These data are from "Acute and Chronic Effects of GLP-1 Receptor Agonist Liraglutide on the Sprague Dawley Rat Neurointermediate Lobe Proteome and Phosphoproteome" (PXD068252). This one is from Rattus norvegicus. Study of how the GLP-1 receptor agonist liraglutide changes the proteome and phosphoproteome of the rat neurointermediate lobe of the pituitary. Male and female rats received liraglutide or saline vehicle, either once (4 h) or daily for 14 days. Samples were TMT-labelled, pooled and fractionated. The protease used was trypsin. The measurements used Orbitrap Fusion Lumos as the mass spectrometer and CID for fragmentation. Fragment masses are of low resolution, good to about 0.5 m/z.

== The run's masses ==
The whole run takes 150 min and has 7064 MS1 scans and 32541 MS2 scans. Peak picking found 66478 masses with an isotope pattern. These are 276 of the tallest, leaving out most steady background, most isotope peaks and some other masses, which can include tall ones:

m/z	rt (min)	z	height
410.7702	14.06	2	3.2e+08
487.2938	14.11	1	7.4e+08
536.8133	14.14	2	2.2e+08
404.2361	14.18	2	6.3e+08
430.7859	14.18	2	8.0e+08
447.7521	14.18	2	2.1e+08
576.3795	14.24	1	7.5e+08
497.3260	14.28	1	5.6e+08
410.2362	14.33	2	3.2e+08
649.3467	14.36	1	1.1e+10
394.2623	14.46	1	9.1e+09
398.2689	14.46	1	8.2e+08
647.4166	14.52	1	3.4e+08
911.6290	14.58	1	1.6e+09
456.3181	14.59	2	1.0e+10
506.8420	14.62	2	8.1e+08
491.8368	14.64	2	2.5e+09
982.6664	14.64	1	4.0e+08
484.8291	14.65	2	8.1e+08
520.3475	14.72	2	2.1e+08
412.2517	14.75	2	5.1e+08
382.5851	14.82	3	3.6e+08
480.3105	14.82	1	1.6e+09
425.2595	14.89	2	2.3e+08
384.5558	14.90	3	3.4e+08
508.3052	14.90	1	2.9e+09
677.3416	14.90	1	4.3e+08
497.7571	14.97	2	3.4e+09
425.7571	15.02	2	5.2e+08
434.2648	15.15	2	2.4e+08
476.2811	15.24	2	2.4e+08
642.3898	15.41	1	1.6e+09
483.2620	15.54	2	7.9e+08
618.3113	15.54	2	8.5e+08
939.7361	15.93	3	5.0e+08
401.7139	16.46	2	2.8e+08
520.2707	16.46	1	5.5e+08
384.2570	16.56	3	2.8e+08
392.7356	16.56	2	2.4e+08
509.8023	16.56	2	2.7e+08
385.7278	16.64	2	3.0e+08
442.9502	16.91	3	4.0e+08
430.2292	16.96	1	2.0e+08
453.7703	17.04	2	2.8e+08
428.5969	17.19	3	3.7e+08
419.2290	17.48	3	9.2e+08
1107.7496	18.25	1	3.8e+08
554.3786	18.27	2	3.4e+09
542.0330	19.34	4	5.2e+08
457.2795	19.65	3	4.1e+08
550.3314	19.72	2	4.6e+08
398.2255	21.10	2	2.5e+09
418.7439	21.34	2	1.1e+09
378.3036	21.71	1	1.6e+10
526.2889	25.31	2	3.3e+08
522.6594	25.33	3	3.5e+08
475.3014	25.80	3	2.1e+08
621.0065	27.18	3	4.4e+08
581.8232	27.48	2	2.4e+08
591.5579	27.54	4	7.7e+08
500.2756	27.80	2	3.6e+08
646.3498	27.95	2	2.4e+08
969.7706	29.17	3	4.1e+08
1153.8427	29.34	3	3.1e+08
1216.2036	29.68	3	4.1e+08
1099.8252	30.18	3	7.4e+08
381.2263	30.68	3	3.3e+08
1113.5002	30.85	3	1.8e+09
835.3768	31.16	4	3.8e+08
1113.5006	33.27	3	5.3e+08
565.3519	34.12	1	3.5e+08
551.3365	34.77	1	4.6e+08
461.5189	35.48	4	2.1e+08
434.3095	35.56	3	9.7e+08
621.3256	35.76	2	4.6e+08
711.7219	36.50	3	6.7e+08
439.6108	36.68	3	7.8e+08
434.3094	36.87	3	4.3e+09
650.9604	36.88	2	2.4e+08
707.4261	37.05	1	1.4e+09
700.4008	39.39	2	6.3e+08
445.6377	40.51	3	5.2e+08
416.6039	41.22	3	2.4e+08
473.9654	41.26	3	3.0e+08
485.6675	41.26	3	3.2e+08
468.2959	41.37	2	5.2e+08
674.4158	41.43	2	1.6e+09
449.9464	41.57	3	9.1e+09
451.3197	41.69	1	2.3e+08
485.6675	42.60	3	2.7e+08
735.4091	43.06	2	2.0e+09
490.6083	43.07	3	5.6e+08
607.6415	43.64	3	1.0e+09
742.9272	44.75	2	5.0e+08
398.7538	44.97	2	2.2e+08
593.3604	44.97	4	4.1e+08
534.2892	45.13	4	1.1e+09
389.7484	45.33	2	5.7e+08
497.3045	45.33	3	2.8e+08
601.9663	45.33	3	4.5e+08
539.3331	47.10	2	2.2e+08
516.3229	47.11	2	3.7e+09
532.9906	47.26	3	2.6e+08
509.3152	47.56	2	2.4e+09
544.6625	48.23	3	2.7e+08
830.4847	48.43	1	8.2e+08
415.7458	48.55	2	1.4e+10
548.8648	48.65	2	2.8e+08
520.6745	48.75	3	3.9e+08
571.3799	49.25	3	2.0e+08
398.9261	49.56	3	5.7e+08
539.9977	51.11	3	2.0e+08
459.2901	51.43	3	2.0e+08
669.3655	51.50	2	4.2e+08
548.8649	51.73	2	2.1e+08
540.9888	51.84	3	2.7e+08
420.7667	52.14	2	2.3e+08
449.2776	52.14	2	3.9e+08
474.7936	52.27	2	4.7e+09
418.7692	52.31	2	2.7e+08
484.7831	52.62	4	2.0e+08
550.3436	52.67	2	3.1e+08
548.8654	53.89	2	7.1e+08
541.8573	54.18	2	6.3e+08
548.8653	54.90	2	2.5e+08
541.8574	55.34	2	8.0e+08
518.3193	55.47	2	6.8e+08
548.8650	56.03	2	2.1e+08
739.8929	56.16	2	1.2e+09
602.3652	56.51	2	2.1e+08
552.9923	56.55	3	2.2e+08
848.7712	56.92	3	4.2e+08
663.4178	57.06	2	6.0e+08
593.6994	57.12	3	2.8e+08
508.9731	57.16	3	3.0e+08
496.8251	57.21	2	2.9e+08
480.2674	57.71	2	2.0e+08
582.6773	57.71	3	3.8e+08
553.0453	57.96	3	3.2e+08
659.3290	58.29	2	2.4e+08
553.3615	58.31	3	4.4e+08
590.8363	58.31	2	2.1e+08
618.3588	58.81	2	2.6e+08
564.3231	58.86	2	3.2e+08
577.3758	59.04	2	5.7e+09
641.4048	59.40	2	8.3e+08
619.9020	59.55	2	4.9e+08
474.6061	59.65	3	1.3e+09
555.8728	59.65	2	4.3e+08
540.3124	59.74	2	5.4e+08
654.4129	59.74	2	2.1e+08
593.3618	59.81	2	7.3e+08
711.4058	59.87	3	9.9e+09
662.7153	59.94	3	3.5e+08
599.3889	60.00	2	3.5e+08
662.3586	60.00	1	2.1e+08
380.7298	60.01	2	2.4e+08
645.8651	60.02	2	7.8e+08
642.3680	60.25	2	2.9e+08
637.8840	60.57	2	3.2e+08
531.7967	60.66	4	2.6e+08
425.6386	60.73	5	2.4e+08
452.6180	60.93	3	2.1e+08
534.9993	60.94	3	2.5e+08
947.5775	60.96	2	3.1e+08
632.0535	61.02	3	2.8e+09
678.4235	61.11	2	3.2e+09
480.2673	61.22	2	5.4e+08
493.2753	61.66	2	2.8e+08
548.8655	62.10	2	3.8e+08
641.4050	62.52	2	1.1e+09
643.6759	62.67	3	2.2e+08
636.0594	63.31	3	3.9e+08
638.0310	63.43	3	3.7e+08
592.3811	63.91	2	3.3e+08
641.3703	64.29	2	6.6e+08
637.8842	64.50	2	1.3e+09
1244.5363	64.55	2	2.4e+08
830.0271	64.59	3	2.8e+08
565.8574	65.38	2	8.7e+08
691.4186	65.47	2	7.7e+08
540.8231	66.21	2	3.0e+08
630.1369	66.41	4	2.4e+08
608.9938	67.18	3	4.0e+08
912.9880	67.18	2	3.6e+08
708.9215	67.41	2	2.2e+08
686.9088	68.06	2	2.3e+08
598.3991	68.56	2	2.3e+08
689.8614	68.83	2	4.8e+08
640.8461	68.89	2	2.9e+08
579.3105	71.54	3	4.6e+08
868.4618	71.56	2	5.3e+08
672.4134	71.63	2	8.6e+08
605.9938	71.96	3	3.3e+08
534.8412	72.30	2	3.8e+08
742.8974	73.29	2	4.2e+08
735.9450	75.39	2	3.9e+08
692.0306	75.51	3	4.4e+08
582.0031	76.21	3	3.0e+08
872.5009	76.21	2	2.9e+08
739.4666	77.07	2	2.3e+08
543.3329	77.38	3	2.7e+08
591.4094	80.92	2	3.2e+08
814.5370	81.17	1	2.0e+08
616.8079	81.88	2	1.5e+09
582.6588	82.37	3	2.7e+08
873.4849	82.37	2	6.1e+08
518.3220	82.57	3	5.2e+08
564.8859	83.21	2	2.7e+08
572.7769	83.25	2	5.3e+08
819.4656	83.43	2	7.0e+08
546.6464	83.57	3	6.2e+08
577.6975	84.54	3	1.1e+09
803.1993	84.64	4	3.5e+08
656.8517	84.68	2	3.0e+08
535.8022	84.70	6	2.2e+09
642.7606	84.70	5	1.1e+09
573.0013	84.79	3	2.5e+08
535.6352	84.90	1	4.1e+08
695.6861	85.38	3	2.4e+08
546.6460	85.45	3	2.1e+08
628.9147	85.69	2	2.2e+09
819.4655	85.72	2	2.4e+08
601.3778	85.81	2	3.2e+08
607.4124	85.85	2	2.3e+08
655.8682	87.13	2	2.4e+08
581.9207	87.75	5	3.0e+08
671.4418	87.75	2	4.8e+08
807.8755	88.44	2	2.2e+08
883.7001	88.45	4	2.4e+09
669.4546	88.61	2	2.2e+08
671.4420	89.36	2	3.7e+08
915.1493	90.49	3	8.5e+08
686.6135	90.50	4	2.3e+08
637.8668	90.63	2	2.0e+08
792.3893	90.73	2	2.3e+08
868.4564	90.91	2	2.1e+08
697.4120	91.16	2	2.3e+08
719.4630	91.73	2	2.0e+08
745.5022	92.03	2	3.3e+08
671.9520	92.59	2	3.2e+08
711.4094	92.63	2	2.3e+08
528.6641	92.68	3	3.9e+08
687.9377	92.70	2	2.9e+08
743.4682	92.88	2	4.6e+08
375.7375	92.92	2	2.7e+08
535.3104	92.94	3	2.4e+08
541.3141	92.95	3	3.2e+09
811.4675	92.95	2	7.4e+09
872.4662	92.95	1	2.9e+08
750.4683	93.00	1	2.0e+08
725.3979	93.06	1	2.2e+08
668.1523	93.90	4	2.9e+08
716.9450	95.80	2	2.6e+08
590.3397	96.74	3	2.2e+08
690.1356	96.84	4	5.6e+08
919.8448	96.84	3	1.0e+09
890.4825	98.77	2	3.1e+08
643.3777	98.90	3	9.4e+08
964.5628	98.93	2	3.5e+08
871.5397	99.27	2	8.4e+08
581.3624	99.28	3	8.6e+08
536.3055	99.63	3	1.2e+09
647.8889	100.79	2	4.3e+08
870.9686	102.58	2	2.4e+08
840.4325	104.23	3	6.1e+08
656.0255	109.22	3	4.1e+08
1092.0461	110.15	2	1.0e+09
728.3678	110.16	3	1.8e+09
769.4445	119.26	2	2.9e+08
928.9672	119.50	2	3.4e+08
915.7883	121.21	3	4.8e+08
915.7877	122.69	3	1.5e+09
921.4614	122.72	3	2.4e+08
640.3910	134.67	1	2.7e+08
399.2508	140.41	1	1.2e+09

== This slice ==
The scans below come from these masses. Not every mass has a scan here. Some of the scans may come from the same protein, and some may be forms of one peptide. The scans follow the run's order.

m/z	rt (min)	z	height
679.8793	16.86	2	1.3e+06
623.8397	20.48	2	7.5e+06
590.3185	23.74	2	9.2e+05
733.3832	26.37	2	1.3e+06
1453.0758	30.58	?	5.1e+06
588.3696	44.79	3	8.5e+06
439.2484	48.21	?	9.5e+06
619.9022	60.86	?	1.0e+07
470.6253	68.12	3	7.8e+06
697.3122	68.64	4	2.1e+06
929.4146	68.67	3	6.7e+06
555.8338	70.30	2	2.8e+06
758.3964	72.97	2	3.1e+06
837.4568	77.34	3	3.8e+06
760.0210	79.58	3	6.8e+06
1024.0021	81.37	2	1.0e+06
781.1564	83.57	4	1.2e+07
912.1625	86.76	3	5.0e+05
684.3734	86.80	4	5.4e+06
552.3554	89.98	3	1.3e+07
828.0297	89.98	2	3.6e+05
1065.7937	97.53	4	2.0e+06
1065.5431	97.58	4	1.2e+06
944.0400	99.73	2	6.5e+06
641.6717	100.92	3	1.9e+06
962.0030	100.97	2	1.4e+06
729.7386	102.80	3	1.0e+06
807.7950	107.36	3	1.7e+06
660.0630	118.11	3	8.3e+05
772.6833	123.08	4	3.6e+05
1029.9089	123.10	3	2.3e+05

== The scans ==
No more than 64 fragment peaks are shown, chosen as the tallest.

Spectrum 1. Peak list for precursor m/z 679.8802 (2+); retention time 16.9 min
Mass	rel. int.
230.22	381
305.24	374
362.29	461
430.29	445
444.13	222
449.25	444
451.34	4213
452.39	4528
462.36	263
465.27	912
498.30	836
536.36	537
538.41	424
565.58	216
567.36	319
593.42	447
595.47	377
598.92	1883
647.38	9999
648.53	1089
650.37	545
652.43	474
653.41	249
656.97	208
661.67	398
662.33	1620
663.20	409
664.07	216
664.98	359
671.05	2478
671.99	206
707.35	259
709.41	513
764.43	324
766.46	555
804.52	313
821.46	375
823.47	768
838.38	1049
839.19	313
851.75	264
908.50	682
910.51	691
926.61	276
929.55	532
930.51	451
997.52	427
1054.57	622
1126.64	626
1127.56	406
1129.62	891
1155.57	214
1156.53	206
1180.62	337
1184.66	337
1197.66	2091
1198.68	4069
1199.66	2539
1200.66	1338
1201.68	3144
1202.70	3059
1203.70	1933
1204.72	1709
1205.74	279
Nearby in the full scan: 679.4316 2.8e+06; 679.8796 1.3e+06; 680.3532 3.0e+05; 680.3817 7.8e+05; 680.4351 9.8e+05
Ion assignments: 451.34 = y1+ | 538.41 = y2+ | 595.47 = y3+ | 652.43 = y4+ | 709.41 = y5+ | 766.46 = y6+ | 823.47 = y7+ | 910.51 = y8+ | 997.52 = y9+ | 362.29 = b1+ | 449.25 = b2+ | 536.36 = b3+ | 593.42 = b4+ | 650.37 = b5+ | 707.35 = b6+ | 764.43 = b7+ | 821.46 = b8+ | 908.50 = b9+ | 671.05 = precursor-H2O++ | 653.41 = y4+ 13C
First choice: [+304.2071]-GSSGGGGGSK[+304.2071] (prob. 99%)
From: Protein canopy homolog 3 (Cnpy3, B2RYF8)

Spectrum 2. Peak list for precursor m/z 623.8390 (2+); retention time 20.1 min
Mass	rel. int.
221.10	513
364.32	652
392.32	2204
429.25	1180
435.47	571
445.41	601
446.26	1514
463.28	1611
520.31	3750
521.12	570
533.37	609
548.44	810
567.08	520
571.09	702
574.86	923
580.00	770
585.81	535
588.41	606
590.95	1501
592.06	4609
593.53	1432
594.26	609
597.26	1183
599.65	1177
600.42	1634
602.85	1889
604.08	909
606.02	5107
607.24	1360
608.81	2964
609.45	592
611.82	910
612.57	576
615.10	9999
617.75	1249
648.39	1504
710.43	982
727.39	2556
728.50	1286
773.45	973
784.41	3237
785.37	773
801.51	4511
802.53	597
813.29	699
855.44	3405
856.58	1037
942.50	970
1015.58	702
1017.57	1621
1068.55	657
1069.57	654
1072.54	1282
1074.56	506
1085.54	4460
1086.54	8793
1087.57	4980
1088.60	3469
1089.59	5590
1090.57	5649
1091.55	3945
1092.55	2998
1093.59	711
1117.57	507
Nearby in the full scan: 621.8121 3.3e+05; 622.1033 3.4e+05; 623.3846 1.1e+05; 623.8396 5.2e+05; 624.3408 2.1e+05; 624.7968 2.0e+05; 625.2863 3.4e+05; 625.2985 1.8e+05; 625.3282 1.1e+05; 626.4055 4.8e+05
Ion assignments: 446.26 = y4+ | 533.37 = y5+ | 727.39 = y7+ | 784.41 = y8+ | 855.44 = y9+ | 392.32 = b1+ | 463.28 = b2+ | 520.31 = b3+ | 801.51 = b6+ | 1072.54 = b9+ | 429.25 = y4-NH3+ | 710.43 = y7-NH3+ | 445.41 = b2-H2O+ | 773.45 = a6+ | 615.10 = precursor-H2O++ | 521.12 = b3+ 13C | 728.50 = y7+ 13C | 785.37 = y8+ 13C | 802.53 = b6+ 13C | 856.58 = y9+ 13C
First choice: [+304.2071]-SAGPPSPSSR (prob. 99%)
From: Drebrin-like protein (Dbnl, Q9JHL4)

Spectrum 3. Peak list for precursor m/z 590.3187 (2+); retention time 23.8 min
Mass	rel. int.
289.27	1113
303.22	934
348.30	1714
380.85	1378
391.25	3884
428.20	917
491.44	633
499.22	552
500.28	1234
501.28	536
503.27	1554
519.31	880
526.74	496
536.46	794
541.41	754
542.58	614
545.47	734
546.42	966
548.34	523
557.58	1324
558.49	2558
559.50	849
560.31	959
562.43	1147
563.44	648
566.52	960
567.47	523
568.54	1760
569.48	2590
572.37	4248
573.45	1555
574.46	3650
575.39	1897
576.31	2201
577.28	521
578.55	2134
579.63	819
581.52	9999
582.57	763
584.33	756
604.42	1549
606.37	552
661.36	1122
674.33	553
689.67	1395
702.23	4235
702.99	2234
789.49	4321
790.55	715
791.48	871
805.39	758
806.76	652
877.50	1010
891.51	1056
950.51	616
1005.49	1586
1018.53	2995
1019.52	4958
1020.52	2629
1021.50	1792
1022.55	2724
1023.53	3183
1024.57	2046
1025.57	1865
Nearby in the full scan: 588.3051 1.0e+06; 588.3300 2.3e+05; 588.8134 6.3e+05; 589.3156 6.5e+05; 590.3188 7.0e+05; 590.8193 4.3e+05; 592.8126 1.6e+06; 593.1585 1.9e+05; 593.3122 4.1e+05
Ion assignments: 289.27 = y3+ | 604.42 = y6+ | 576.31 = b3+ | 891.51 = b6+ | 1005.49 = b8+ | 558.49 = b3-H2O+ | 348.30 = a1+ | 548.34 = a3+ | 581.52 = precursor-H2O++ | 559.50 = b3-H2O+ 13C | 577.28 = b3+ 13C
First choice: [+304.2071]-ALSDAEGGR (prob. 45%); or [+304.2071]-ADDNATIR (prob. 5%)
From: Matrilin-1 (Matn1, F7FNH3), if the peptide is right

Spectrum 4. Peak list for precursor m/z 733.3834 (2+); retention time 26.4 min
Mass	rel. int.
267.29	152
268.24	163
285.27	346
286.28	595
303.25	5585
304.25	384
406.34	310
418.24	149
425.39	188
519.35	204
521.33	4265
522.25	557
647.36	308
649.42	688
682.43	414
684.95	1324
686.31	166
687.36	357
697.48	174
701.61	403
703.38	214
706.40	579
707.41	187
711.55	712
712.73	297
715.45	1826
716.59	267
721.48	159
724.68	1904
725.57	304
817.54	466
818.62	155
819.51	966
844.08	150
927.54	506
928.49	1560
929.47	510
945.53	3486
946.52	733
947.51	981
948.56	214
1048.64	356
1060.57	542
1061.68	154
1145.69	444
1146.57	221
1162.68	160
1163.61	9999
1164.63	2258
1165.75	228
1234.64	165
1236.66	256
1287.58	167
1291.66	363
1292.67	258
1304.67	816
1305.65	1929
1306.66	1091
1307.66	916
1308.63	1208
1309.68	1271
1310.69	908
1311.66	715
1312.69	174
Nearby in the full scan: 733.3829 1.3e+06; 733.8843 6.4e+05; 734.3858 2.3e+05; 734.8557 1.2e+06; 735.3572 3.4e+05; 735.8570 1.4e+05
Ion assignments: 303.25 = y2+ | 418.24 = y3+ | 519.35 = y4+ | 647.36 = y5+ | 817.54 = y7+ | 945.53 = y8+ | 1060.57 = y9+ | 406.34 = b1+ | 521.33 = b2+ | 649.42 = b3+ | 706.40 = b4+ | 819.51 = b5+ | 947.51 = b6+ | 1048.64 = b7+ | 1163.61 = b8+ | 1291.66 = b9+ | 285.27 = y2-H2O+ | 286.28 = y2-NH3+ | 927.54 = y8-H2O+ | 928.49 = y8-NH3+ | 1145.69 = b8-H2O+ | 724.68 = precursor-H2O++ | 522.25 = b2+ 13C | 707.41 = b4+ 13C | 818.62 = y7+ 13C | 946.52 = y8+ 13C | 948.56 = b6+ 13C | 1061.68 = y9+ 13C | 1164.63 = b8+ 13C | 1292.67 = b9+ 13C
First choice: [+304.2071]-TN[+0.9840]QGLQTDQR (prob. 99%)
From: Complement C3 (C3, P01026)

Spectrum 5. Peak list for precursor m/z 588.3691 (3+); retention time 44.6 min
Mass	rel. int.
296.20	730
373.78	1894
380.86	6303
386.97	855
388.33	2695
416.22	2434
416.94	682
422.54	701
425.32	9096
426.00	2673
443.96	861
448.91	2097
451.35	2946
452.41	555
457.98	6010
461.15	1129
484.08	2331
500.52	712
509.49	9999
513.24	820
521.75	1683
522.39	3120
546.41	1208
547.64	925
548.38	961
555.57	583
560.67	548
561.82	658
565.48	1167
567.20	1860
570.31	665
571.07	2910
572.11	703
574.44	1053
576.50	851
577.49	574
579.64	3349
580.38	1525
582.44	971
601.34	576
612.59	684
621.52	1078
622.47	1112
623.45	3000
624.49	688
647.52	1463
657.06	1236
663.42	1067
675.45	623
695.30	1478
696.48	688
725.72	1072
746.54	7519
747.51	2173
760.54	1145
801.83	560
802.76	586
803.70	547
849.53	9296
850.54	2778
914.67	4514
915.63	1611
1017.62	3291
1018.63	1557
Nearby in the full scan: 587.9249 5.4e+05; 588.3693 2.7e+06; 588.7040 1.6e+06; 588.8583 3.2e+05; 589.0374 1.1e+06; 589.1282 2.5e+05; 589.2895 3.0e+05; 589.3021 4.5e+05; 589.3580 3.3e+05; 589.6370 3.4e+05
Ion assignments: 451.35 = y1+ | 522.39 = y2+ | 623.45 = y3+ | 849.53 = y5+ | 425.32 = y5++ | 461.15 = y6++ | 1017.62 = y7+ | 509.49 = y7++ | 725.72 = y8++ | 746.54 = b4+ | 373.78 = b4++ | 422.54 = b5++ | 914.67 = b6+ | 457.98 = b6++ | 571.07 = b8++ | 621.52 = b9++ | 657.06 = b10++ | 500.52 = y7-H2O++ | 296.20 = b3-H2O+ | 448.91 = b6-H2O++ | 612.59 = b9-H2O++ | 582.44 = precursor-H2O+++ | 452.41 = y1+ 13C | 624.49 = y3+ 13C | 747.51 = b4+ 13C | 850.54 = y5+ 13C | 915.63 = b6+ 13C | 1018.63 = y7+ 13C
First choice: VTIK[+304.2071]PAPETAK[+304.2071] (prob. 99%)
From: Complement C3 (C3, P01026)

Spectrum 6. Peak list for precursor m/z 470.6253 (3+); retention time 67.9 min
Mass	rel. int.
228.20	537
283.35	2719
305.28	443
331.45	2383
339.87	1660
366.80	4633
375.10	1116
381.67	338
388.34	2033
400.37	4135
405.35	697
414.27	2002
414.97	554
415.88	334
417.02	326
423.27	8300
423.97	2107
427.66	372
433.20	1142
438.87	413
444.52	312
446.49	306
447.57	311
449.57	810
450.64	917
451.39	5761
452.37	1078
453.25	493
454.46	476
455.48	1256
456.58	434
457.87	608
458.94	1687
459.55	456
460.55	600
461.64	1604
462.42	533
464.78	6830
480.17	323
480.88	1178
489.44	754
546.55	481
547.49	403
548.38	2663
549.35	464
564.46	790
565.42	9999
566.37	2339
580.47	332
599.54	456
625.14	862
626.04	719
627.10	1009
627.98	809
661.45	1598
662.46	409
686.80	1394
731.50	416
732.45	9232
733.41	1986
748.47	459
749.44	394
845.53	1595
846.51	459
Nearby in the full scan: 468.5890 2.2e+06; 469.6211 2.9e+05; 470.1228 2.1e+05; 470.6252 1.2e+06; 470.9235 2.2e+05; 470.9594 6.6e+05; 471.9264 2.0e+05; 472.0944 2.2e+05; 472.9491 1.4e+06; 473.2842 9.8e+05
Ion assignments: 451.39 = y1+ | 565.42 = y2+ | 283.35 = y2++ | 339.87 = y3++ | 489.44 = y6++ | 661.45 = b3+ | 732.45 = b4+ | 366.80 = b4++ | 845.53 = b5+ | 423.27 = b5++ | 548.38 = y2-NH3+ | 414.27 = b5-H2O++ | 405.35 = a1+ | 464.78 = precursor-H2O+++ | 452.37 = y1+ 13C | 549.35 = y2-NH3+ 13C | 566.37 = y2+ 13C | 662.46 = b3+ 13C | 733.41 = b4+ 13C
First choice: [+304.2071]-QLDALNK[+304.2071] (prob. 50%); or [+304.2071]-QLDAINK[+304.2071] (prob. 50%)
From: Aldo-keto reductase family 1 member A1 (Akr1a1, P51635)

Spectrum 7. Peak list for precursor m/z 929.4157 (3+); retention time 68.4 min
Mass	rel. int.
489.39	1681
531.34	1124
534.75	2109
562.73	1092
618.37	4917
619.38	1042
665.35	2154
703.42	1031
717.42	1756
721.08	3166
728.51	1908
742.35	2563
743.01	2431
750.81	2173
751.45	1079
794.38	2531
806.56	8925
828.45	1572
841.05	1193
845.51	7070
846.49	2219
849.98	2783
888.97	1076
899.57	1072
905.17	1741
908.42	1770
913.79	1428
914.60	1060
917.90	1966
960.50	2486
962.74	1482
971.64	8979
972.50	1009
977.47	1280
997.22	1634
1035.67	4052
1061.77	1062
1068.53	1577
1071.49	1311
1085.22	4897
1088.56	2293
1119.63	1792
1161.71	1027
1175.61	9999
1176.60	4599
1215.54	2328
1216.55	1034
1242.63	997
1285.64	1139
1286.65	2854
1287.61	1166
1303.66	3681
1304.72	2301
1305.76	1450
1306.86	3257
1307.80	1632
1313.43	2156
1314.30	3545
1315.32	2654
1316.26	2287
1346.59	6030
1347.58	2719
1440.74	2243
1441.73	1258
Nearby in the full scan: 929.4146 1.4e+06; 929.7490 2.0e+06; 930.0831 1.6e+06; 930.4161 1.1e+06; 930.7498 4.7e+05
Ion assignments: 531.34 = y4+ | 618.37 = y5+ | 717.42 = y6+ | 845.51 = y7+ | 960.50 = y8+ | 1088.56 = y9+ | 1175.61 = y10+ | 1303.66 = y11+ | 1440.74 = y12+ | 721.08 = y12++ | 997.22 = y16++ | 1061.77 = y17++ | 1161.71 = y19++ | 665.35 = b3+ | 794.38 = b4+ | 908.42 = b5+ | 1068.53 = b6+ | 1215.54 = b7+ | 1346.59 = b8+ | 742.35 = b9++ | 806.56 = b10++ | 849.98 = b11++ | 971.64 = b13++ | 1035.67 = b14++ | 1085.22 = b15++ | 1306.86 = b19++ | 828.45 = y7-NH3+ | 1071.49 = y9-NH3+ | 1286.65 = y11-NH3+ | 841.05 = b11-H2O++ | 1119.63 = b16-H2O++ | 619.38 = y5+ 13C | 846.49 = y7+ 13C | 1176.60 = y10+ 13C | 1216.55 = b7+ 13C | 1287.61 = y11-NH3+ 13C | 1304.72 = y11+ 13C | 1347.58 = b8+ 13C | 1441.73 = y12+ 13C
First choice: [+304.2071]-C[+57.0215]AEENC[+57.0215]FMHQSQDQVSLNER (prob. 99%)
From: Complement C3 (C3, P01026)

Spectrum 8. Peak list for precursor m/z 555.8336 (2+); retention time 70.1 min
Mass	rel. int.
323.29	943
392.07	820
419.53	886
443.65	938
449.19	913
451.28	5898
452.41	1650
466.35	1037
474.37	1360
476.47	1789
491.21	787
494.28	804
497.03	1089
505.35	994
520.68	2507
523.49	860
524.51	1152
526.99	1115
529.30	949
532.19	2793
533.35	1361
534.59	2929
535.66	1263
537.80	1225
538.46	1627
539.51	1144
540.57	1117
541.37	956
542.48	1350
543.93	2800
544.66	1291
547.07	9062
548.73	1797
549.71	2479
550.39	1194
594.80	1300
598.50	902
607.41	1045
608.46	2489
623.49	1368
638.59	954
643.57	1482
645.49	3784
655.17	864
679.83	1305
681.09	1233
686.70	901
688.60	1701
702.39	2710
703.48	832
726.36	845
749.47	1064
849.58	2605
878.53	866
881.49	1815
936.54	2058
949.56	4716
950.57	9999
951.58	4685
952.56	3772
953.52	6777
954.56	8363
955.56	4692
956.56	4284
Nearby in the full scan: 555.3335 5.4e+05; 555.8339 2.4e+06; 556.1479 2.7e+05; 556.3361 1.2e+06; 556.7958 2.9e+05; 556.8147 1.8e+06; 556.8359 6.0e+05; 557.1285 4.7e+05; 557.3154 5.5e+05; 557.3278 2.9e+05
Ion assignments: 466.35 = y4+ | 749.47 = y7+ | 532.19 = b3+ | 645.49 = b4+ | 702.39 = b5+ | 849.58 = b6+ | 936.54 = b7+ | 547.07 = precursor-H2O++ | 703.48 = b5+ 13C
First choice: [+304.2071]-GGLIGFSR (prob. 90%)
From: 3-oxoacyl-[acyl-carrier-protein] reductase (Cbr4, Q7TS56)

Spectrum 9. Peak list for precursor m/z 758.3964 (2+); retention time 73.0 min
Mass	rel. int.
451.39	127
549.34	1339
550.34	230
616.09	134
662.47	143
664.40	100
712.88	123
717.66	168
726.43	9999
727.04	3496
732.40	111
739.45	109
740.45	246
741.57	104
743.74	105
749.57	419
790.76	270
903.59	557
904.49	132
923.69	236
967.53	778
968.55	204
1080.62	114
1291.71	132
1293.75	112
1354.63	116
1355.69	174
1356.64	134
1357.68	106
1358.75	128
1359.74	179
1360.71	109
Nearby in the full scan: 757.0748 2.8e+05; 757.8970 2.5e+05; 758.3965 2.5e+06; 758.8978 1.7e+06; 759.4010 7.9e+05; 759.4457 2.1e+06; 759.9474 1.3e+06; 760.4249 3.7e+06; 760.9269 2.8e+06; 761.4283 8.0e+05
Ion assignments: 549.34 = y4+ | 967.53 = b6+ | 749.57 = precursor-H2O++ | 550.34 = y4+ 13C | 968.55 = b6+ 13C
First choice: [+304.2071]-SSM[+15.9949]ILDIC[+57.0215]TR (prob. 90%)
From: Complement C3 (C3, P01026)

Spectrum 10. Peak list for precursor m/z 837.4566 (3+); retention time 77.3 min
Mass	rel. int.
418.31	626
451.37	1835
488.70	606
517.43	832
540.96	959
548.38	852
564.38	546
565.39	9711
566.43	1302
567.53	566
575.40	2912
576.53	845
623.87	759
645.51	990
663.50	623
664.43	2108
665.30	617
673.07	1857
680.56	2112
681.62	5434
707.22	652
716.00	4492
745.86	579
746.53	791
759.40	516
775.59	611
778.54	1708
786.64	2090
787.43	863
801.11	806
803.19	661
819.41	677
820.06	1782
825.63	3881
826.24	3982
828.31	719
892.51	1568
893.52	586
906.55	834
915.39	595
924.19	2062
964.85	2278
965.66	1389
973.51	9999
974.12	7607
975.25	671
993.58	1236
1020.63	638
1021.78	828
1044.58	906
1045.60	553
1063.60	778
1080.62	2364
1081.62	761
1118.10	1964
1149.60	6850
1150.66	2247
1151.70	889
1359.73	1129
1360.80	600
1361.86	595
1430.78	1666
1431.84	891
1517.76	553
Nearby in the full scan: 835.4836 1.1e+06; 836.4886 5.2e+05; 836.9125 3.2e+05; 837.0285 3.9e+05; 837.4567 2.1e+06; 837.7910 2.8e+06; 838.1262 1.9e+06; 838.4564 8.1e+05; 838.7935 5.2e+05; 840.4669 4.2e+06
Ion assignments: 451.37 = y1+ | 565.39 = y2+ | 664.43 = y3+ | 778.54 = y4+ | 892.51 = y5+ | 993.58 = y6+ | 1080.62 = y7+ | 540.96 = y7++ | 681.62 = y10++ | 745.86 = y11++ | 803.19 = y12++ | 418.31 = b1+ | 517.43 = b2+ | 645.51 = b3+ | 746.53 = b4+ | 906.55 = b5+ | 1020.63 = b6+ | 1149.60 = b7+ | 575.40 = b7++ | 1359.73 = b9+ | 680.56 = b9++ | 1430.78 = b10+ | 716.00 = b10++ | 1517.76 = b11+ | 759.40 = b11++ | 924.19 = b14++ | 973.51 = b15++ | 548.38 = y2-NH3+ | 1063.60 = y7-NH3+ | 801.11 = b12-H2O++ | 1021.78 = b16-H2O++ | 566.43 = y2+ 13C | 665.30 = y3+ 13C | 893.52 = y5+ 13C | 1081.62 = y7+ 13C | 1150.66 = b7+ 13C | 1360.80 = b9+ 13C | 1431.84 = b10+ 13C
First choice: [+304.2071]-IVQTC[+57.0215]NEPLASTNNVNK[+304.2071] (prob. 99%)
From: Plexin-A4 (Plxna4, D3ZES7)

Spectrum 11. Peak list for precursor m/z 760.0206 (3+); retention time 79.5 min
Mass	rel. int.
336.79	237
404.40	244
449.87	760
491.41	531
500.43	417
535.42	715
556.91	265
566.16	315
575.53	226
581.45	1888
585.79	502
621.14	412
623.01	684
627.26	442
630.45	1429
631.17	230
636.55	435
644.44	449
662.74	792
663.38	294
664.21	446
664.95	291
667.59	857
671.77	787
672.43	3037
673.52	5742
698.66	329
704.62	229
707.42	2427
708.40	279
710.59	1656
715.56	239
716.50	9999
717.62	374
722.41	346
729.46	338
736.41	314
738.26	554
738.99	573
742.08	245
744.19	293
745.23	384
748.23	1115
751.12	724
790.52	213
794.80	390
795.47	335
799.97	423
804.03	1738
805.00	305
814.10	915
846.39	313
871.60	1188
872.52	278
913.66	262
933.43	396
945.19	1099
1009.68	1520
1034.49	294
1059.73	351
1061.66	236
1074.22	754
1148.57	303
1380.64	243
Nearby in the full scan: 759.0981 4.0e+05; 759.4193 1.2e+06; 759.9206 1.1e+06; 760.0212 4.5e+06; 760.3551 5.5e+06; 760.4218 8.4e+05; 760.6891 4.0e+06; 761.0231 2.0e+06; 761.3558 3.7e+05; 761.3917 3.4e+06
Ion assignments: 846.39 = y7+ | 933.43 = y8+ | 1034.49 = y9+ | 1148.57 = y10+ | 1380.64 = y12+ | 804.03 = y14++ | 404.40 = b1+ | 535.42 = b2+ | 672.43 = b3+ | 623.01 = b8++ | 673.52 = b9++ | 814.10 = b12++ | 871.60 = b13++ | 581.45 = b13+++ | 945.19 = b14++ | 630.45 = b14+++ | 1009.68 = b15++ | 1074.22 = b16++ | 716.50 = b16+++ | 710.59 = b16-H2O+++ | 644.44 = a3+
First choice: [+304.2071]-VMHPETMNTSGHDFEEL (prob. 99%)
From: Neuroserpin (Serpini1, Q9JLD2)

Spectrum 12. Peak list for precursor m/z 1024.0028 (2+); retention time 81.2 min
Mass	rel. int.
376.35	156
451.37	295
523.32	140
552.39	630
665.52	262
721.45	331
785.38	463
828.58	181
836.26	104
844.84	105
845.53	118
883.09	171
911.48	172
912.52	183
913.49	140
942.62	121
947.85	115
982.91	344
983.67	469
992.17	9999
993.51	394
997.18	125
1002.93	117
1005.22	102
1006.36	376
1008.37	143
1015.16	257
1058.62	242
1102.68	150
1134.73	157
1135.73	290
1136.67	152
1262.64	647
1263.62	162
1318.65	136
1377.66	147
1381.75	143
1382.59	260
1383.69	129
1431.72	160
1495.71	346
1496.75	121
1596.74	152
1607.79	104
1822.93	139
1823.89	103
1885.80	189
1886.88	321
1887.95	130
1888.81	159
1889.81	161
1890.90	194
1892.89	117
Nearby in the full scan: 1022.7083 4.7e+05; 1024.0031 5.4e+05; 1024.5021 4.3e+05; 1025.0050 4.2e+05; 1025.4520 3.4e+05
Ion assignments: 451.37 = y1+ | 552.39 = y2+ | 665.52 = y3+ | 828.58 = y4+ | 1262.64 = y7+ | 785.38 = b4+ | 1382.59 = b8+ | 1495.71 = b9+ | 1596.74 = b10+ | 1015.16 = precursor-H2O++ | 1263.62 = y7+ 13C | 1383.69 = b8+ 13C | 1496.75 = b9+ 13C
First choice: [+304.2071]-AFM[+15.9949]DC[+57.0215]C[+57.0215]NYITK[+304.2071] (prob. 99%)
From: Complement C3 (C3, P01026)

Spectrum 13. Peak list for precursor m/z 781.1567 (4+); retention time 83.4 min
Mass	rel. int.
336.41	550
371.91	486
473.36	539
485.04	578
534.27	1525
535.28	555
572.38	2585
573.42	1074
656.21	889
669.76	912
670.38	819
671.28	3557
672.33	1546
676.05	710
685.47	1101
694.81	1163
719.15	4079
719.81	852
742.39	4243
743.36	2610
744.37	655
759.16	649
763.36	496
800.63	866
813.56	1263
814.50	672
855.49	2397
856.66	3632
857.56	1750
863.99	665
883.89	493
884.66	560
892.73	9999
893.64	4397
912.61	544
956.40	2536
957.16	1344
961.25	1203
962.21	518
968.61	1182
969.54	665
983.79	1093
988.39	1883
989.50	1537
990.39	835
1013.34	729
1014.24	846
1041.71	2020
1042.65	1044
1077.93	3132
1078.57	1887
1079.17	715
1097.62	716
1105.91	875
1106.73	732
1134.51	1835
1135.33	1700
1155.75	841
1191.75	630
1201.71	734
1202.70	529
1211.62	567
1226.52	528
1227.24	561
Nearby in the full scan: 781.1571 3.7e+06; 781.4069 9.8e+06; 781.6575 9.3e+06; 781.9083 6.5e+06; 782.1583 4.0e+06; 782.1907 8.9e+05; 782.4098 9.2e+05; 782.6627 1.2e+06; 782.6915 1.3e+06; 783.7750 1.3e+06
Ion assignments: 534.27 = y4+ | 671.28 = y5+ | 336.41 = y5++ | 742.39 = y6+ | 371.91 = y6++ | 855.49 = y7+ | 968.61 = y8+ | 485.04 = y8++ | 1097.62 = y9+ | 1211.62 = y10+ | 892.73 = y15++ | 961.25 = y16++ | 1105.91 = y18++ | 473.36 = b2+ | 572.38 = b3+ | 685.47 = b4+ | 813.56 = b5+ | 912.61 = b6+ | 1041.71 = b7+ | 1201.71 = b8+ | 856.66 = b12++ | 956.40 = b14++ | 1013.34 = b15++ | 1077.93 = b16++ | 1134.51 = b17++ | 884.66 = a6+ | 535.28 = y4+ 13C | 573.42 = b3+ 13C | 672.33 = y5+ 13C | 743.36 = y6+ 13C | 814.50 = b5+ 13C | 969.54 = y8+ 13C | 1042.65 = b7+ 13C | 1202.70 = b8+ 13C
First choice: [+304.2071]-PAVLQVEC[+57.0215]HPYLAQNELIAHC[+57.0215]QAR (prob. 99%)
From: Aldo-keto reductase family 1 member A1 (Akr1a1, P51635)

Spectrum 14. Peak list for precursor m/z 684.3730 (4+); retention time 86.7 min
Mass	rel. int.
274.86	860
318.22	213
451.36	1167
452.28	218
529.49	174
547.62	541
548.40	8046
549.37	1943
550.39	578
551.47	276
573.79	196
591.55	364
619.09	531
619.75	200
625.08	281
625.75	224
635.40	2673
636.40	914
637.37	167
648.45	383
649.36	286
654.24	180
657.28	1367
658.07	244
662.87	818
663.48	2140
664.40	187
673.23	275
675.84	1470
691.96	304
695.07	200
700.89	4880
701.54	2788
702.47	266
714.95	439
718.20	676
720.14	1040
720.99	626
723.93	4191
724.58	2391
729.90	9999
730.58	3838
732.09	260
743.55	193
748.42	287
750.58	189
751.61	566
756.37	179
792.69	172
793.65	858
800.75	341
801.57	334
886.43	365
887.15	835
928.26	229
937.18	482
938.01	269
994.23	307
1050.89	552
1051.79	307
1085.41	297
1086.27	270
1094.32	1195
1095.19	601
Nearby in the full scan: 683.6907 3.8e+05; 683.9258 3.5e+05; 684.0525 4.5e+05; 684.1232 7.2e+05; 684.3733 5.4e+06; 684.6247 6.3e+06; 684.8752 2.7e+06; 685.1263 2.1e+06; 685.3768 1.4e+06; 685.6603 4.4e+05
Ion assignments: 451.36 = y1+ | 548.40 = y2+ | 274.86 = y2++ | 635.40 = y3+ | 318.22 = y3++ | 748.42 = y4+ | 723.93 = y17+++ | 720.14 = b11++ | 793.65 = b12++ | 886.43 = b13++ | 937.18 = b14++ | 994.23 = b15++ | 700.89 = b16+++ | 1094.32 = b17++ | 729.90 = b17+++ | 730.58 = y4-H2O+ | 636.40 = y3+ 13C
First choice: [+304.2071]-FNGGGHINHSIFWTNLSPK[+304.2071] (prob. 99%)
From: Superoxide dismutase [Mn], mitochondrial (Sod2, P07895)

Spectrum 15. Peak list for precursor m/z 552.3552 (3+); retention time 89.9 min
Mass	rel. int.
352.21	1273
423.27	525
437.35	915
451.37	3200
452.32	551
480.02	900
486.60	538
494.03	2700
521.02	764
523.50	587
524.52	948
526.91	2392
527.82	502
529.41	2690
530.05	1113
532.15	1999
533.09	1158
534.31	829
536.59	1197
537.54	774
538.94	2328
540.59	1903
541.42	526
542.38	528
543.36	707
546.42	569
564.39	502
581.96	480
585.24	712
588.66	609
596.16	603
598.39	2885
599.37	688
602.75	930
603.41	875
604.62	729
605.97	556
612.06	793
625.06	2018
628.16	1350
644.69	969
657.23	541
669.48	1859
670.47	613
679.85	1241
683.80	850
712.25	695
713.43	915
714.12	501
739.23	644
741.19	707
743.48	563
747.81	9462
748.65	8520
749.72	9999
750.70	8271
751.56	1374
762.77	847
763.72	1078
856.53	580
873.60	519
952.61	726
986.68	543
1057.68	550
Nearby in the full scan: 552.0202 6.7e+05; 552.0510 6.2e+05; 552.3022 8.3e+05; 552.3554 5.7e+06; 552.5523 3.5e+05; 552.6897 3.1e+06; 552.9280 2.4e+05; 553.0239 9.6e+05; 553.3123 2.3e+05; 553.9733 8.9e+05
Ion assignments: 451.37 = y1+ | 598.39 = y2+ | 669.48 = y3+ | 952.61 = y6+ | 352.21 = b3++ | 873.60 = b5+ | 437.35 = b5++ | 986.68 = b6+ | 494.03 = b6++ | 1057.68 = b7+ | 529.41 = b7++ | 602.75 = b8++ | 452.32 = y1+ 13C | 599.37 = y2+ 13C | 670.47 = y3+ 13C
First choice: [+304.2071]-RLEGLLAFK[+304.2071] (prob. 99%)
From: Methylglutaconyl-CoA hydratase, mitochondrial (Auh, F1LU71)

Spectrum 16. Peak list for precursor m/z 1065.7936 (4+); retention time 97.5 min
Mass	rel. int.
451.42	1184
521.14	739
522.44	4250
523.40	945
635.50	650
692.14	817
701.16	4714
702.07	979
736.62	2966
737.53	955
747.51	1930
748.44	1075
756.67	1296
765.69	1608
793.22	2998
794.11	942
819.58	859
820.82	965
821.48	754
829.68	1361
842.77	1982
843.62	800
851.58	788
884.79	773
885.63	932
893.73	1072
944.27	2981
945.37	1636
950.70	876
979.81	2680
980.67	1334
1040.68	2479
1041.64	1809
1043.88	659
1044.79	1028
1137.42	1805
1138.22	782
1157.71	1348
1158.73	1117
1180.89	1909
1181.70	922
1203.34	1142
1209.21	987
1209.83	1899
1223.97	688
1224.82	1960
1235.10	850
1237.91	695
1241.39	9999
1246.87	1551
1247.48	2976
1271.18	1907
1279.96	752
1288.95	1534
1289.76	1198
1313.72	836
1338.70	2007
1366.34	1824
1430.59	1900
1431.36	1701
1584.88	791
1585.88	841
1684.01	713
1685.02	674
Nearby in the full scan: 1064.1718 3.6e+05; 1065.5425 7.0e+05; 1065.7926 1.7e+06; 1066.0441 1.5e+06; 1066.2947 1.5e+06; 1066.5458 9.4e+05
Ion assignments: 451.42 = y1+ | 522.44 = y2+ | 635.50 = y3+ | 736.62 = y4+ | 851.58 = y5+ | 765.69 = y11++ | 829.68 = y12++ | 893.73 = y13++ | 944.27 = y14++ | 979.81 = y15++ | 1043.88 = y16++ | 1137.42 = y18++ | 1180.89 = y19++ | 1223.97 = y20++ | 1288.95 = y21++ | 1209.83 = y31+++ | 747.51 = b5+ | 1157.71 = b9+ | 1584.88 = b13+ | 1684.01 = b14+ | 1237.91 = b22++ | 1040.68 = b8-H2O+ | 701.16 = y10++ or b11++ | 1430.59 = y24++ or b25++ | 523.40 = y2+ 13C | 737.53 = y4+ 13C | 748.44 = b5+ 13C | 1041.64 = b8-H2O+ 13C | 1158.73 = b9+ 13C | 1585.88 = b13+ 13C | 1685.02 = b14+ 13C
First choice: [+304.2071]-LASGNPTIVQDAIVESSEGEATQQEPEHGEDTIAK[+304.2071] picked at isotope +1 (prob. 80%); or [+304.2071]-LASGNPTIVQDAIVESSEGEATQQ[+0.9840]EPEHGEDTIAK[+304.2071] (prob. 10%); or [+304.2071]-LASGNPTIVQDAIVESSEGEATQ[+0.9840]QEPEHGEDTIAK[+304.2071] (prob. 5%)
From: WD repeat and FYVE domain-containing protein 3 (Wdfy3, A0A8I6A7K7)

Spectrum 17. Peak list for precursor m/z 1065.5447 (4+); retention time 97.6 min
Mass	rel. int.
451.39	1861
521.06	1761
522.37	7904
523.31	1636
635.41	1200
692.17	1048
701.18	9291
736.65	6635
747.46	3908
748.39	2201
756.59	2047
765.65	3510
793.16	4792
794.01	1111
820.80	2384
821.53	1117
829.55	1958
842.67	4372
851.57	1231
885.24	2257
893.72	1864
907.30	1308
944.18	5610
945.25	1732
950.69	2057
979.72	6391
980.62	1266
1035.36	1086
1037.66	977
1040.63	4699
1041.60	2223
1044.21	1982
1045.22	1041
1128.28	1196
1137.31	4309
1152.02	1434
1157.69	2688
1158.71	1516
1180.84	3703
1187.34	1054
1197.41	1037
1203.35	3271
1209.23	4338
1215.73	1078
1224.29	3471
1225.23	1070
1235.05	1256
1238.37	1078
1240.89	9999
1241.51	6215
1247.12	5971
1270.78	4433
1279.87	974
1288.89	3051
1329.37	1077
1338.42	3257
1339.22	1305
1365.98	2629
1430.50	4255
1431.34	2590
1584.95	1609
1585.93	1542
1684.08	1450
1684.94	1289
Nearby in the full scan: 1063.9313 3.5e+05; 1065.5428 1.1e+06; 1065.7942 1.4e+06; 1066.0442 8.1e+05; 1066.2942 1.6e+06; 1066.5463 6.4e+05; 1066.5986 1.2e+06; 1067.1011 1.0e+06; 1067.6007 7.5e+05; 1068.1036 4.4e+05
Ion assignments: 451.39 = y1+ | 522.37 = y2+ | 635.41 = y3+ | 736.65 = y4+ | 851.57 = y5+ | 1037.66 = y7+ | 765.65 = y11++ | 829.55 = y12++ | 893.72 = y13++ | 944.18 = y14++ | 979.72 = y15++ | 1044.21 = y16++ | 1137.31 = y18++ | 1180.84 = y19++ | 1224.29 = y20++ | 1288.89 = y21++ | 1338.42 = y22++ | 747.46 = b5+ | 1157.69 = b9+ | 1584.95 = b13+ | 1684.08 = b14+ | 842.67 = b14++ | 950.69 = b16++ | 1152.02 = b20++ | 1187.34 = b21++ | 1365.98 = b24++ | 1128.28 = y18-H2O++ | 1329.37 = y22-H2O++ | 1040.63 = b8-H2O+ | 701.18 = y10++ or b11++ | 1430.50 = y24++ or b25++ | 523.31 = y2+ 13C | 748.39 = b5+ 13C | 1041.60 = b8-H2O+ 13C | 1158.71 = b9+ 13C | 1585.93 = b13+ 13C | 1684.94 = b14+ 13C
First choice: [+304.2071]-LASGNPTIVQDAIVESSEGEATQQEPEHGEDTIAK[+304.2071] (prob. 99%)
From: WD repeat and FYVE domain-containing protein 3 (Wdfy3, A0A8I6A7K7)

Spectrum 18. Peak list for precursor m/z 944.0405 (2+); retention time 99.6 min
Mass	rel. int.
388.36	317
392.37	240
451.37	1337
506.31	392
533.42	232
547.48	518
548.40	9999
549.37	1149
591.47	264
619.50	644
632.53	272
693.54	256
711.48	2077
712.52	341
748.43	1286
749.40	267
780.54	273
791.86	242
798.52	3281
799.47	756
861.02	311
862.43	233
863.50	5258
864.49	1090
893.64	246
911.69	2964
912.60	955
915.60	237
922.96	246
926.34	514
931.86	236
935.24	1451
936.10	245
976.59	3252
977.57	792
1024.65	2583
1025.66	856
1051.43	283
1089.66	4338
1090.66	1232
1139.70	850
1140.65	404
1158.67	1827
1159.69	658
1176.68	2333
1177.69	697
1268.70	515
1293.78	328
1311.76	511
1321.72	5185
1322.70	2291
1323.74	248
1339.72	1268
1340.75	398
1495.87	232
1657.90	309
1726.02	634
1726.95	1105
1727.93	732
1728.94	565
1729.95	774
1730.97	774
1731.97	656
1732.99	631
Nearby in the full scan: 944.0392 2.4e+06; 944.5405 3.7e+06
Ion assignments: 451.37 = y1+ | 548.40 = y2+ | 711.48 = y3+ | 798.52 = y4+ | 911.69 = y5+ | 1024.65 = y6+ | 1139.70 = y7+ | 1268.70 = y8+ | 1495.87 = y10+ | 392.37 = b1+ | 506.31 = b2+ | 619.50 = b3+ | 748.43 = b4+ | 863.50 = b5+ | 976.59 = b6+ | 1089.66 = b7+ | 1176.68 = b8+ | 1339.72 = b9+ | 693.54 = y3-H2O+ | 780.54 = y4-H2O+ | 893.64 = y5-H2O+ | 1158.67 = b8-H2O+ | 1321.72 = b9-H2O+ | 591.47 = a3+ | 1311.76 = a9+ | 935.24 = precursor-H2O++ | 549.37 = y2+ 13C | 712.52 = y3+ 13C | 749.40 = b4+ 13C | 799.47 = y4+ 13C | 864.49 = b5+ 13C | 912.60 = y5+ 13C | 977.57 = b6+ 13C | 1025.66 = y6+ 13C | 1090.66 = b7+ 13C | 1140.65 = y7+ 13C | 1177.69 = b8+ 13C | 1340.75 = b9+ 13C
First choice: [+304.2071]-SNLEDILSYPK[+304.2071] (prob. 99%)
From: Plasma protease C1 inhibitor (Serping1, Q6P734)

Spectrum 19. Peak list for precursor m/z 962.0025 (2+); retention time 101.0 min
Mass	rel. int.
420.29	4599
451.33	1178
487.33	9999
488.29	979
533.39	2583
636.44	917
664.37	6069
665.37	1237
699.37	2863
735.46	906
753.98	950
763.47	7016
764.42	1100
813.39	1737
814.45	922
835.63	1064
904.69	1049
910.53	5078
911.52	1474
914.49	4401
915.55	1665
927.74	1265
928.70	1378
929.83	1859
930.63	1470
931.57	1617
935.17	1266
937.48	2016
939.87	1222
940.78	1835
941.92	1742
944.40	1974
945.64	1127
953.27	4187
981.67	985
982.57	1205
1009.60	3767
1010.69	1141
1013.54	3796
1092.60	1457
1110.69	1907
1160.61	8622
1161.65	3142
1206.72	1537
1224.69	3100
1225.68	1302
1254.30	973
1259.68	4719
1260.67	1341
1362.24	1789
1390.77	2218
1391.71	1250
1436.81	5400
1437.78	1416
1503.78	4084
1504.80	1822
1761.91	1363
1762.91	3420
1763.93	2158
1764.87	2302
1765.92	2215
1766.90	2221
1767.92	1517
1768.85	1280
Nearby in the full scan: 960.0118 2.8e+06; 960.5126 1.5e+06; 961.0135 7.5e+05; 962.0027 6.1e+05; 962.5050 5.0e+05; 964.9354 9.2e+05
Ion assignments: 487.33 = y5+ | 699.37 = y7+ | 813.39 = y8+ | 914.49 = y9+ | 1013.54 = y10+ | 1160.61 = y11+ | 1259.68 = y12+ | 1390.77 = y13+ | 1503.78 = y14+ | 420.29 = b1+ | 533.39 = b2+ | 664.37 = b3+ | 763.47 = b4+ | 910.53 = b5+ | 1009.60 = b6+ | 1110.69 = b7+ | 1224.69 = b8+ | 1436.81 = b10+ | 1092.60 = b7-H2O+ | 1206.72 = b8-H2O+ | 636.44 = a3+ | 735.46 = a4+ | 981.67 = a6+ | 953.27 = precursor-H2O++ | 488.29 = y5+ 13C | 665.37 = b3+ 13C | 764.42 = b4+ 13C | 814.45 = y8+ 13C | 911.52 = b5+ 13C | 915.55 = y9+ 13C | 1010.69 = b6+ 13C | 1161.65 = y11+ 13C | 1225.68 = b8+ 13C | 1260.67 = y12+ 13C | 1391.71 = y13+ 13C | 1437.78 = b10+ 13C | 1504.80 = y14+ 13C
First choice: [+304.2071]-DLMVFVTNPDGSPAR (prob. 99%)
From: Complement C3 (C3, P01026)

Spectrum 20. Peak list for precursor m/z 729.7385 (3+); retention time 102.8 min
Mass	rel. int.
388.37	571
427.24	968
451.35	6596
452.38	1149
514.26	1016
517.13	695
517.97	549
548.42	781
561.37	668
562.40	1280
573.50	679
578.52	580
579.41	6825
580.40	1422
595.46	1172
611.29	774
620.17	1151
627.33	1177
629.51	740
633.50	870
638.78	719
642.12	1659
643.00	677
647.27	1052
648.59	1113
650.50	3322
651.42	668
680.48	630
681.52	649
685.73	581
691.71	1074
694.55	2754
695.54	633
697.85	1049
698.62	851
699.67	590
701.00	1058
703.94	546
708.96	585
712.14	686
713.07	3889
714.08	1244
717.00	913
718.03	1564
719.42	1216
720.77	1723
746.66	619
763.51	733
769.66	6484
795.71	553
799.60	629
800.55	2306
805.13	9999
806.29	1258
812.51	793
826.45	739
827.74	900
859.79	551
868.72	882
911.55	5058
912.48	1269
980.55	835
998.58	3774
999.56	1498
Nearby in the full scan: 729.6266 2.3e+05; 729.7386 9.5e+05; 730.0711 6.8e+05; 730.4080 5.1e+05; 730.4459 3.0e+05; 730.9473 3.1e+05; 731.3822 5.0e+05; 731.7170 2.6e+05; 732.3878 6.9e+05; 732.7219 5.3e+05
Ion assignments: 451.35 = y1+ | 579.41 = y2+ | 650.50 = y3+ | 763.51 = y4+ | 595.46 = y8++ | 812.51 = b4+ | 911.55 = b5+ | 998.58 = b6+ | 548.42 = b7++ | 648.59 = b9++ | 713.07 = b10++ | 769.66 = b11++ | 805.13 = b12++ | 562.40 = y2-NH3+ | 980.55 = b6-H2O+ | 452.38 = y1+ 13C | 580.40 = y2+ 13C | 651.42 = y3+ 13C | 912.48 = b5+ 13C | 999.56 = b6+ 13C
First choice: [+304.2071]-LC[+57.0215]SFVSPAEELAQK[+304.2071] (prob. 99%)
From: WD repeat and FYVE domain-containing protein 3 (Wdfy3, A0A8I6A7K7)

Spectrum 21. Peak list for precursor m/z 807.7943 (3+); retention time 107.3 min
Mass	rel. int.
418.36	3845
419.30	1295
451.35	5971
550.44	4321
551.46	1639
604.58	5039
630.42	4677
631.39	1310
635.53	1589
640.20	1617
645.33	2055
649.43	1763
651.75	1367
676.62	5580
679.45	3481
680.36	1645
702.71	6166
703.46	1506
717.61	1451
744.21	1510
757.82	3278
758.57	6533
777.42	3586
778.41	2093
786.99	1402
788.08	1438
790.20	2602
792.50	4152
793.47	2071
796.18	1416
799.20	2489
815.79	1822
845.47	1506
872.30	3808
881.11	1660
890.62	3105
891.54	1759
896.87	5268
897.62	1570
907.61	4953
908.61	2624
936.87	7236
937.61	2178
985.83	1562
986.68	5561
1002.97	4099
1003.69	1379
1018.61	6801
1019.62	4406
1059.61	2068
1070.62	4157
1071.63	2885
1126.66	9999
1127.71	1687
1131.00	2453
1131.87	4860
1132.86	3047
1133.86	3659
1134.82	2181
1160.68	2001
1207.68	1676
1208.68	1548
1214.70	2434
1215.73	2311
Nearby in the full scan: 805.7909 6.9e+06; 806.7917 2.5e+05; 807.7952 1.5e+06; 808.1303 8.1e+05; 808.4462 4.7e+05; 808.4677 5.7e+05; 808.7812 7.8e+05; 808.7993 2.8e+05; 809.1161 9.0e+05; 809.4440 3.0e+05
Ion assignments: 451.35 = y1+ | 550.44 = y2+ | 679.45 = y3+ | 792.50 = y4+ | 907.61 = y5+ | 1070.62 = y6+ | 1207.68 = y7+ | 604.58 = y7++ | 702.71 = y9++ | 896.87 = y12++ | 1002.97 = y14++ | 418.36 = b1+ | 630.42 = b3+ | 777.42 = b4+ | 890.62 = b5+ | 1018.61 = b6+ | 1214.70 = b8+ | 676.62 = b9++ | 757.82 = b10++ | 815.79 = b11++ | 872.30 = b12++ | 936.87 = b13++ | 419.30 = b1+ 13C | 551.46 = y2+ 13C | 631.39 = b3+ 13C | 680.36 = y3+ 13C | 778.41 = b4+ 13C | 793.47 = y4+ 13C | 891.54 = b5+ 13C | 908.61 = y5+ 13C | 1019.62 = b6+ 13C | 1071.63 = y6+ 13C | 1208.68 = y7+ 13C | 1215.73 = b8+ 13C
First choice: [+304.2071]-LPDFIQPVHYDLEVK[+304.2071] (prob. 99%)
From: Glutamyl aminopeptidase (Enpep, P50123)

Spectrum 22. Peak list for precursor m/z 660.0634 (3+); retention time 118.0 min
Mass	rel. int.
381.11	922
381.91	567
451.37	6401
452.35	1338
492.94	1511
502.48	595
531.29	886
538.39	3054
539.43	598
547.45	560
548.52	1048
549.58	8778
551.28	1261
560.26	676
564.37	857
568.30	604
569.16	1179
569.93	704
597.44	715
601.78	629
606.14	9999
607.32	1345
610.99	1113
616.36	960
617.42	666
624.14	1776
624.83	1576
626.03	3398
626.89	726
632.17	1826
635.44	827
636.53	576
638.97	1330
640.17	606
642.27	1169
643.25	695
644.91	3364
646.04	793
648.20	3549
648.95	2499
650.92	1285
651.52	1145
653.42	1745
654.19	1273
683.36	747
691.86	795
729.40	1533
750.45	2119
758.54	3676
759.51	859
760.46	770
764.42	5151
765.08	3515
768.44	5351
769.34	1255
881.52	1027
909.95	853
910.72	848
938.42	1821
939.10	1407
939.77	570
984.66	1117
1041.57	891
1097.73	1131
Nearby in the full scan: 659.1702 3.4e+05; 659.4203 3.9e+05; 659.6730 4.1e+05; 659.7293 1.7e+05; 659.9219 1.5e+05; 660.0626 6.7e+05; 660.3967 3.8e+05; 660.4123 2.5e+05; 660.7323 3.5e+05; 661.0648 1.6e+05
Ion assignments: 451.37 = y1+ | 538.39 = y2+ | 653.42 = y3+ | 768.44 = y4+ | 881.52 = y5+ | 610.99 = y8++ | 531.29 = b2+ | 758.54 = b4+ | 984.66 = b6+ | 492.94 = b6++ | 1097.73 = b7+ | 549.58 = b7++ | 606.14 = b8++ | 764.42 = b11++ | 635.44 = y3-H2O+ | 750.45 = y4-H2O+ | 452.35 = y1+ 13C | 539.43 = y2+ 13C | 759.51 = b4+ 13C | 769.34 = y4+ 13C
First choice: [+304.2071]-ILNLPELIDDSK[+304.2071] (prob. 99%)
From: Succinyl-CoA:glutarate CoA-transferase (Sugct, Q68FU4)

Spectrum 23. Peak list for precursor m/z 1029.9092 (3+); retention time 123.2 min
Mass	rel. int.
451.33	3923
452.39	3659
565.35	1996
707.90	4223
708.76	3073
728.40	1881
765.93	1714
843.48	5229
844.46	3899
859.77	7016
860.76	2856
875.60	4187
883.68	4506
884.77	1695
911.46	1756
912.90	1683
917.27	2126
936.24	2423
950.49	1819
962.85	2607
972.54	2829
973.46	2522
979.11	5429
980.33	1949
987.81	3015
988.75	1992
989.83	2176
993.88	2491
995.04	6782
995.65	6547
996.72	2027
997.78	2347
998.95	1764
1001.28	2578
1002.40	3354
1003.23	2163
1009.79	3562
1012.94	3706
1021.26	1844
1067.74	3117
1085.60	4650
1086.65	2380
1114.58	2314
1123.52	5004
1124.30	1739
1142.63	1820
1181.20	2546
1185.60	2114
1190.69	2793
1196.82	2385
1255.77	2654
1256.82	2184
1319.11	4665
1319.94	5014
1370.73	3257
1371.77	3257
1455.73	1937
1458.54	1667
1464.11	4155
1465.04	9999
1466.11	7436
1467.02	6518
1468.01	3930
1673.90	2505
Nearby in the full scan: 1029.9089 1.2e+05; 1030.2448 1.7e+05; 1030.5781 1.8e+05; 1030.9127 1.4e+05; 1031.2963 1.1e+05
Ion assignments: 451.33 = y1+ | 883.68 = y2+ | 996.72 = y3+ | 1067.74 = y4+ | 1196.82 = y5+ | 859.77 = y10++ | 917.27 = y11++ | 1002.40 = y13++ | 1123.52 = y15++ | 565.35 = b2+ | 728.40 = b3+ | 843.48 = b4+ | 972.54 = b5+ | 1085.60 = b6+ | 1142.63 = b7+ | 1255.77 = b8+ | 1370.73 = b9+ | 1673.90 = b12+ | 1319.11 = b18++ or y18++ | 884.77 = y2+ 13C | 1086.65 = b6+ 13C | 1256.82 = b8+ 13C | 1371.77 = b9+ 13C
First choice: [+304.2071]-FLYDELGLDSTDAFEALK[+304.2071]K[+304.2071] (prob. 99%)
From: Prolyl endopeptidase-like (Prepl, Q5HZA6)

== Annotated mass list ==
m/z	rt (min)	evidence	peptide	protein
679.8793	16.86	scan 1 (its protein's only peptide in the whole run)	[+304.2071]-GSSGGGGGSK[+304.2071]	Cnpy3 (rests on one peptide)
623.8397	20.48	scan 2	[+304.2071]-SAGPPSPSSR	Dbnl
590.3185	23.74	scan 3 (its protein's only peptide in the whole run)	[+304.2071]-ALSDAEGGR (only a guess)	Matn1, if the peptide is right (rests on one peptide)
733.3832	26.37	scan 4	[+304.2071]-TN[+0.9840]QGLQTDQR	C3
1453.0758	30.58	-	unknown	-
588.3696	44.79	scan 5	VTIK[+304.2071]PAPETAK[+304.2071]	C3
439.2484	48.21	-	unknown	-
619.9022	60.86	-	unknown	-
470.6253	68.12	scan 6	[+304.2071]-QLDALNK[+304.2071] (I or L uncertain)	Akr1a1
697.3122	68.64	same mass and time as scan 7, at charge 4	[+304.2071]-C[+57.0215]AEENC[+57.0215]FMHQSQDQVSLNER	C3
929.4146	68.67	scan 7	[+304.2071]-C[+57.0215]AEENC[+57.0215]FMHQSQDQVSLNER	C3
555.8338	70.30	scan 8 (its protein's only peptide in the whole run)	[+304.2071]-GGLIGFSR	Cbr4 (rests on one peptide)
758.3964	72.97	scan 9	[+304.2071]-SSM[+15.9949]ILDIC[+57.0215]TR	C3
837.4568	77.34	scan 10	[+304.2071]-IVQTC[+57.0215]NEPLASTNNVNK[+304.2071]	Plxna4
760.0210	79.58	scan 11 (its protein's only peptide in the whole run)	[+304.2071]-VMHPETMNTSGHDFEEL	Serpini1 (rests on one peptide)
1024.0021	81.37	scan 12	[+304.2071]-AFM[+15.9949]DC[+57.0215]C[+57.0215]NYITK[+304.2071]	C3
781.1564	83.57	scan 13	[+304.2071]-PAVLQVEC[+57.0215]HPYLAQNELIAHC[+57.0215]QAR	Akr1a1
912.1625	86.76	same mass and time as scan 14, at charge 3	[+304.2071]-FNGGGHINHSIFWTNLSPK[+304.2071]	Sod2
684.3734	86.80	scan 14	[+304.2071]-FNGGGHINHSIFWTNLSPK[+304.2071]	Sod2
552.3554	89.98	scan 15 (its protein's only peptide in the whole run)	[+304.2071]-RLEGLLAFK[+304.2071]	Auh (rests on one peptide)
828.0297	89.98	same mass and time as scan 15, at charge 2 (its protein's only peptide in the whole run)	[+304.2071]-RLEGLLAFK[+304.2071]	Auh (rests on one peptide)
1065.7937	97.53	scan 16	[+304.2071]-LASGNPTIVQDAIVESSEGEATQQEPEHGEDTIAK[+304.2071] picked at isotope +1 (uncertain)	Wdfy3
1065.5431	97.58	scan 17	[+304.2071]-LASGNPTIVQDAIVESSEGEATQQEPEHGEDTIAK[+304.2071]	Wdfy3
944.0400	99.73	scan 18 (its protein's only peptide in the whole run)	[+304.2071]-SNLEDILSYPK[+304.2071]	Serping1 (rests on one peptide)
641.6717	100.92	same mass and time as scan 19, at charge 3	[+304.2071]-DLMVFVTNPDGSPAR	C3
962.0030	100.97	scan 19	[+304.2071]-DLMVFVTNPDGSPAR	C3
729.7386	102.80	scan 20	[+304.2071]-LC[+57.0215]SFVSPAEELAQK[+304.2071]	Wdfy3
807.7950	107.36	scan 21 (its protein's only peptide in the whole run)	[+304.2071]-LPDFIQPVHYDLEVK[+304.2071]	Enpep (rests on one peptide)
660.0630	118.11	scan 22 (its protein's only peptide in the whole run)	[+304.2071]-ILNLPELIDDSK[+304.2071]	Sugct (rests on one peptide)
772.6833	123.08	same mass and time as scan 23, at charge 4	[+304.2071]-FLYDELGLDSTDAFEALK[+304.2071]K[+304.2071]	Prepl
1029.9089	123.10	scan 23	[+304.2071]-FLYDELGLDSTDAFEALK[+304.2071]K[+304.2071]	Prepl

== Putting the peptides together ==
- Scans 4, 5, 7, 9, 12 and 19: 6 peptides of Complement C3 (C3, P01026). These scans cover residues 371-385, 647-656, 723-733, 1365-1375, 1382-1391 and 1513-1532 of its 1663 residues.
- Scans 6 and 13: 2 peptides of Aldo-keto reductase family 1 member A1 (Akr1a1, P51635). These scans cover residues 180-203 and 288-294 of its 325 residues.
- Scans 16, 17 and 20: 2 peptides of WD repeat and FYVE domain-containing protein 3 (Wdfy3, A0A8I6A7K7). These scans cover residues 197-210 and 2445-2479 of its 3525 residues.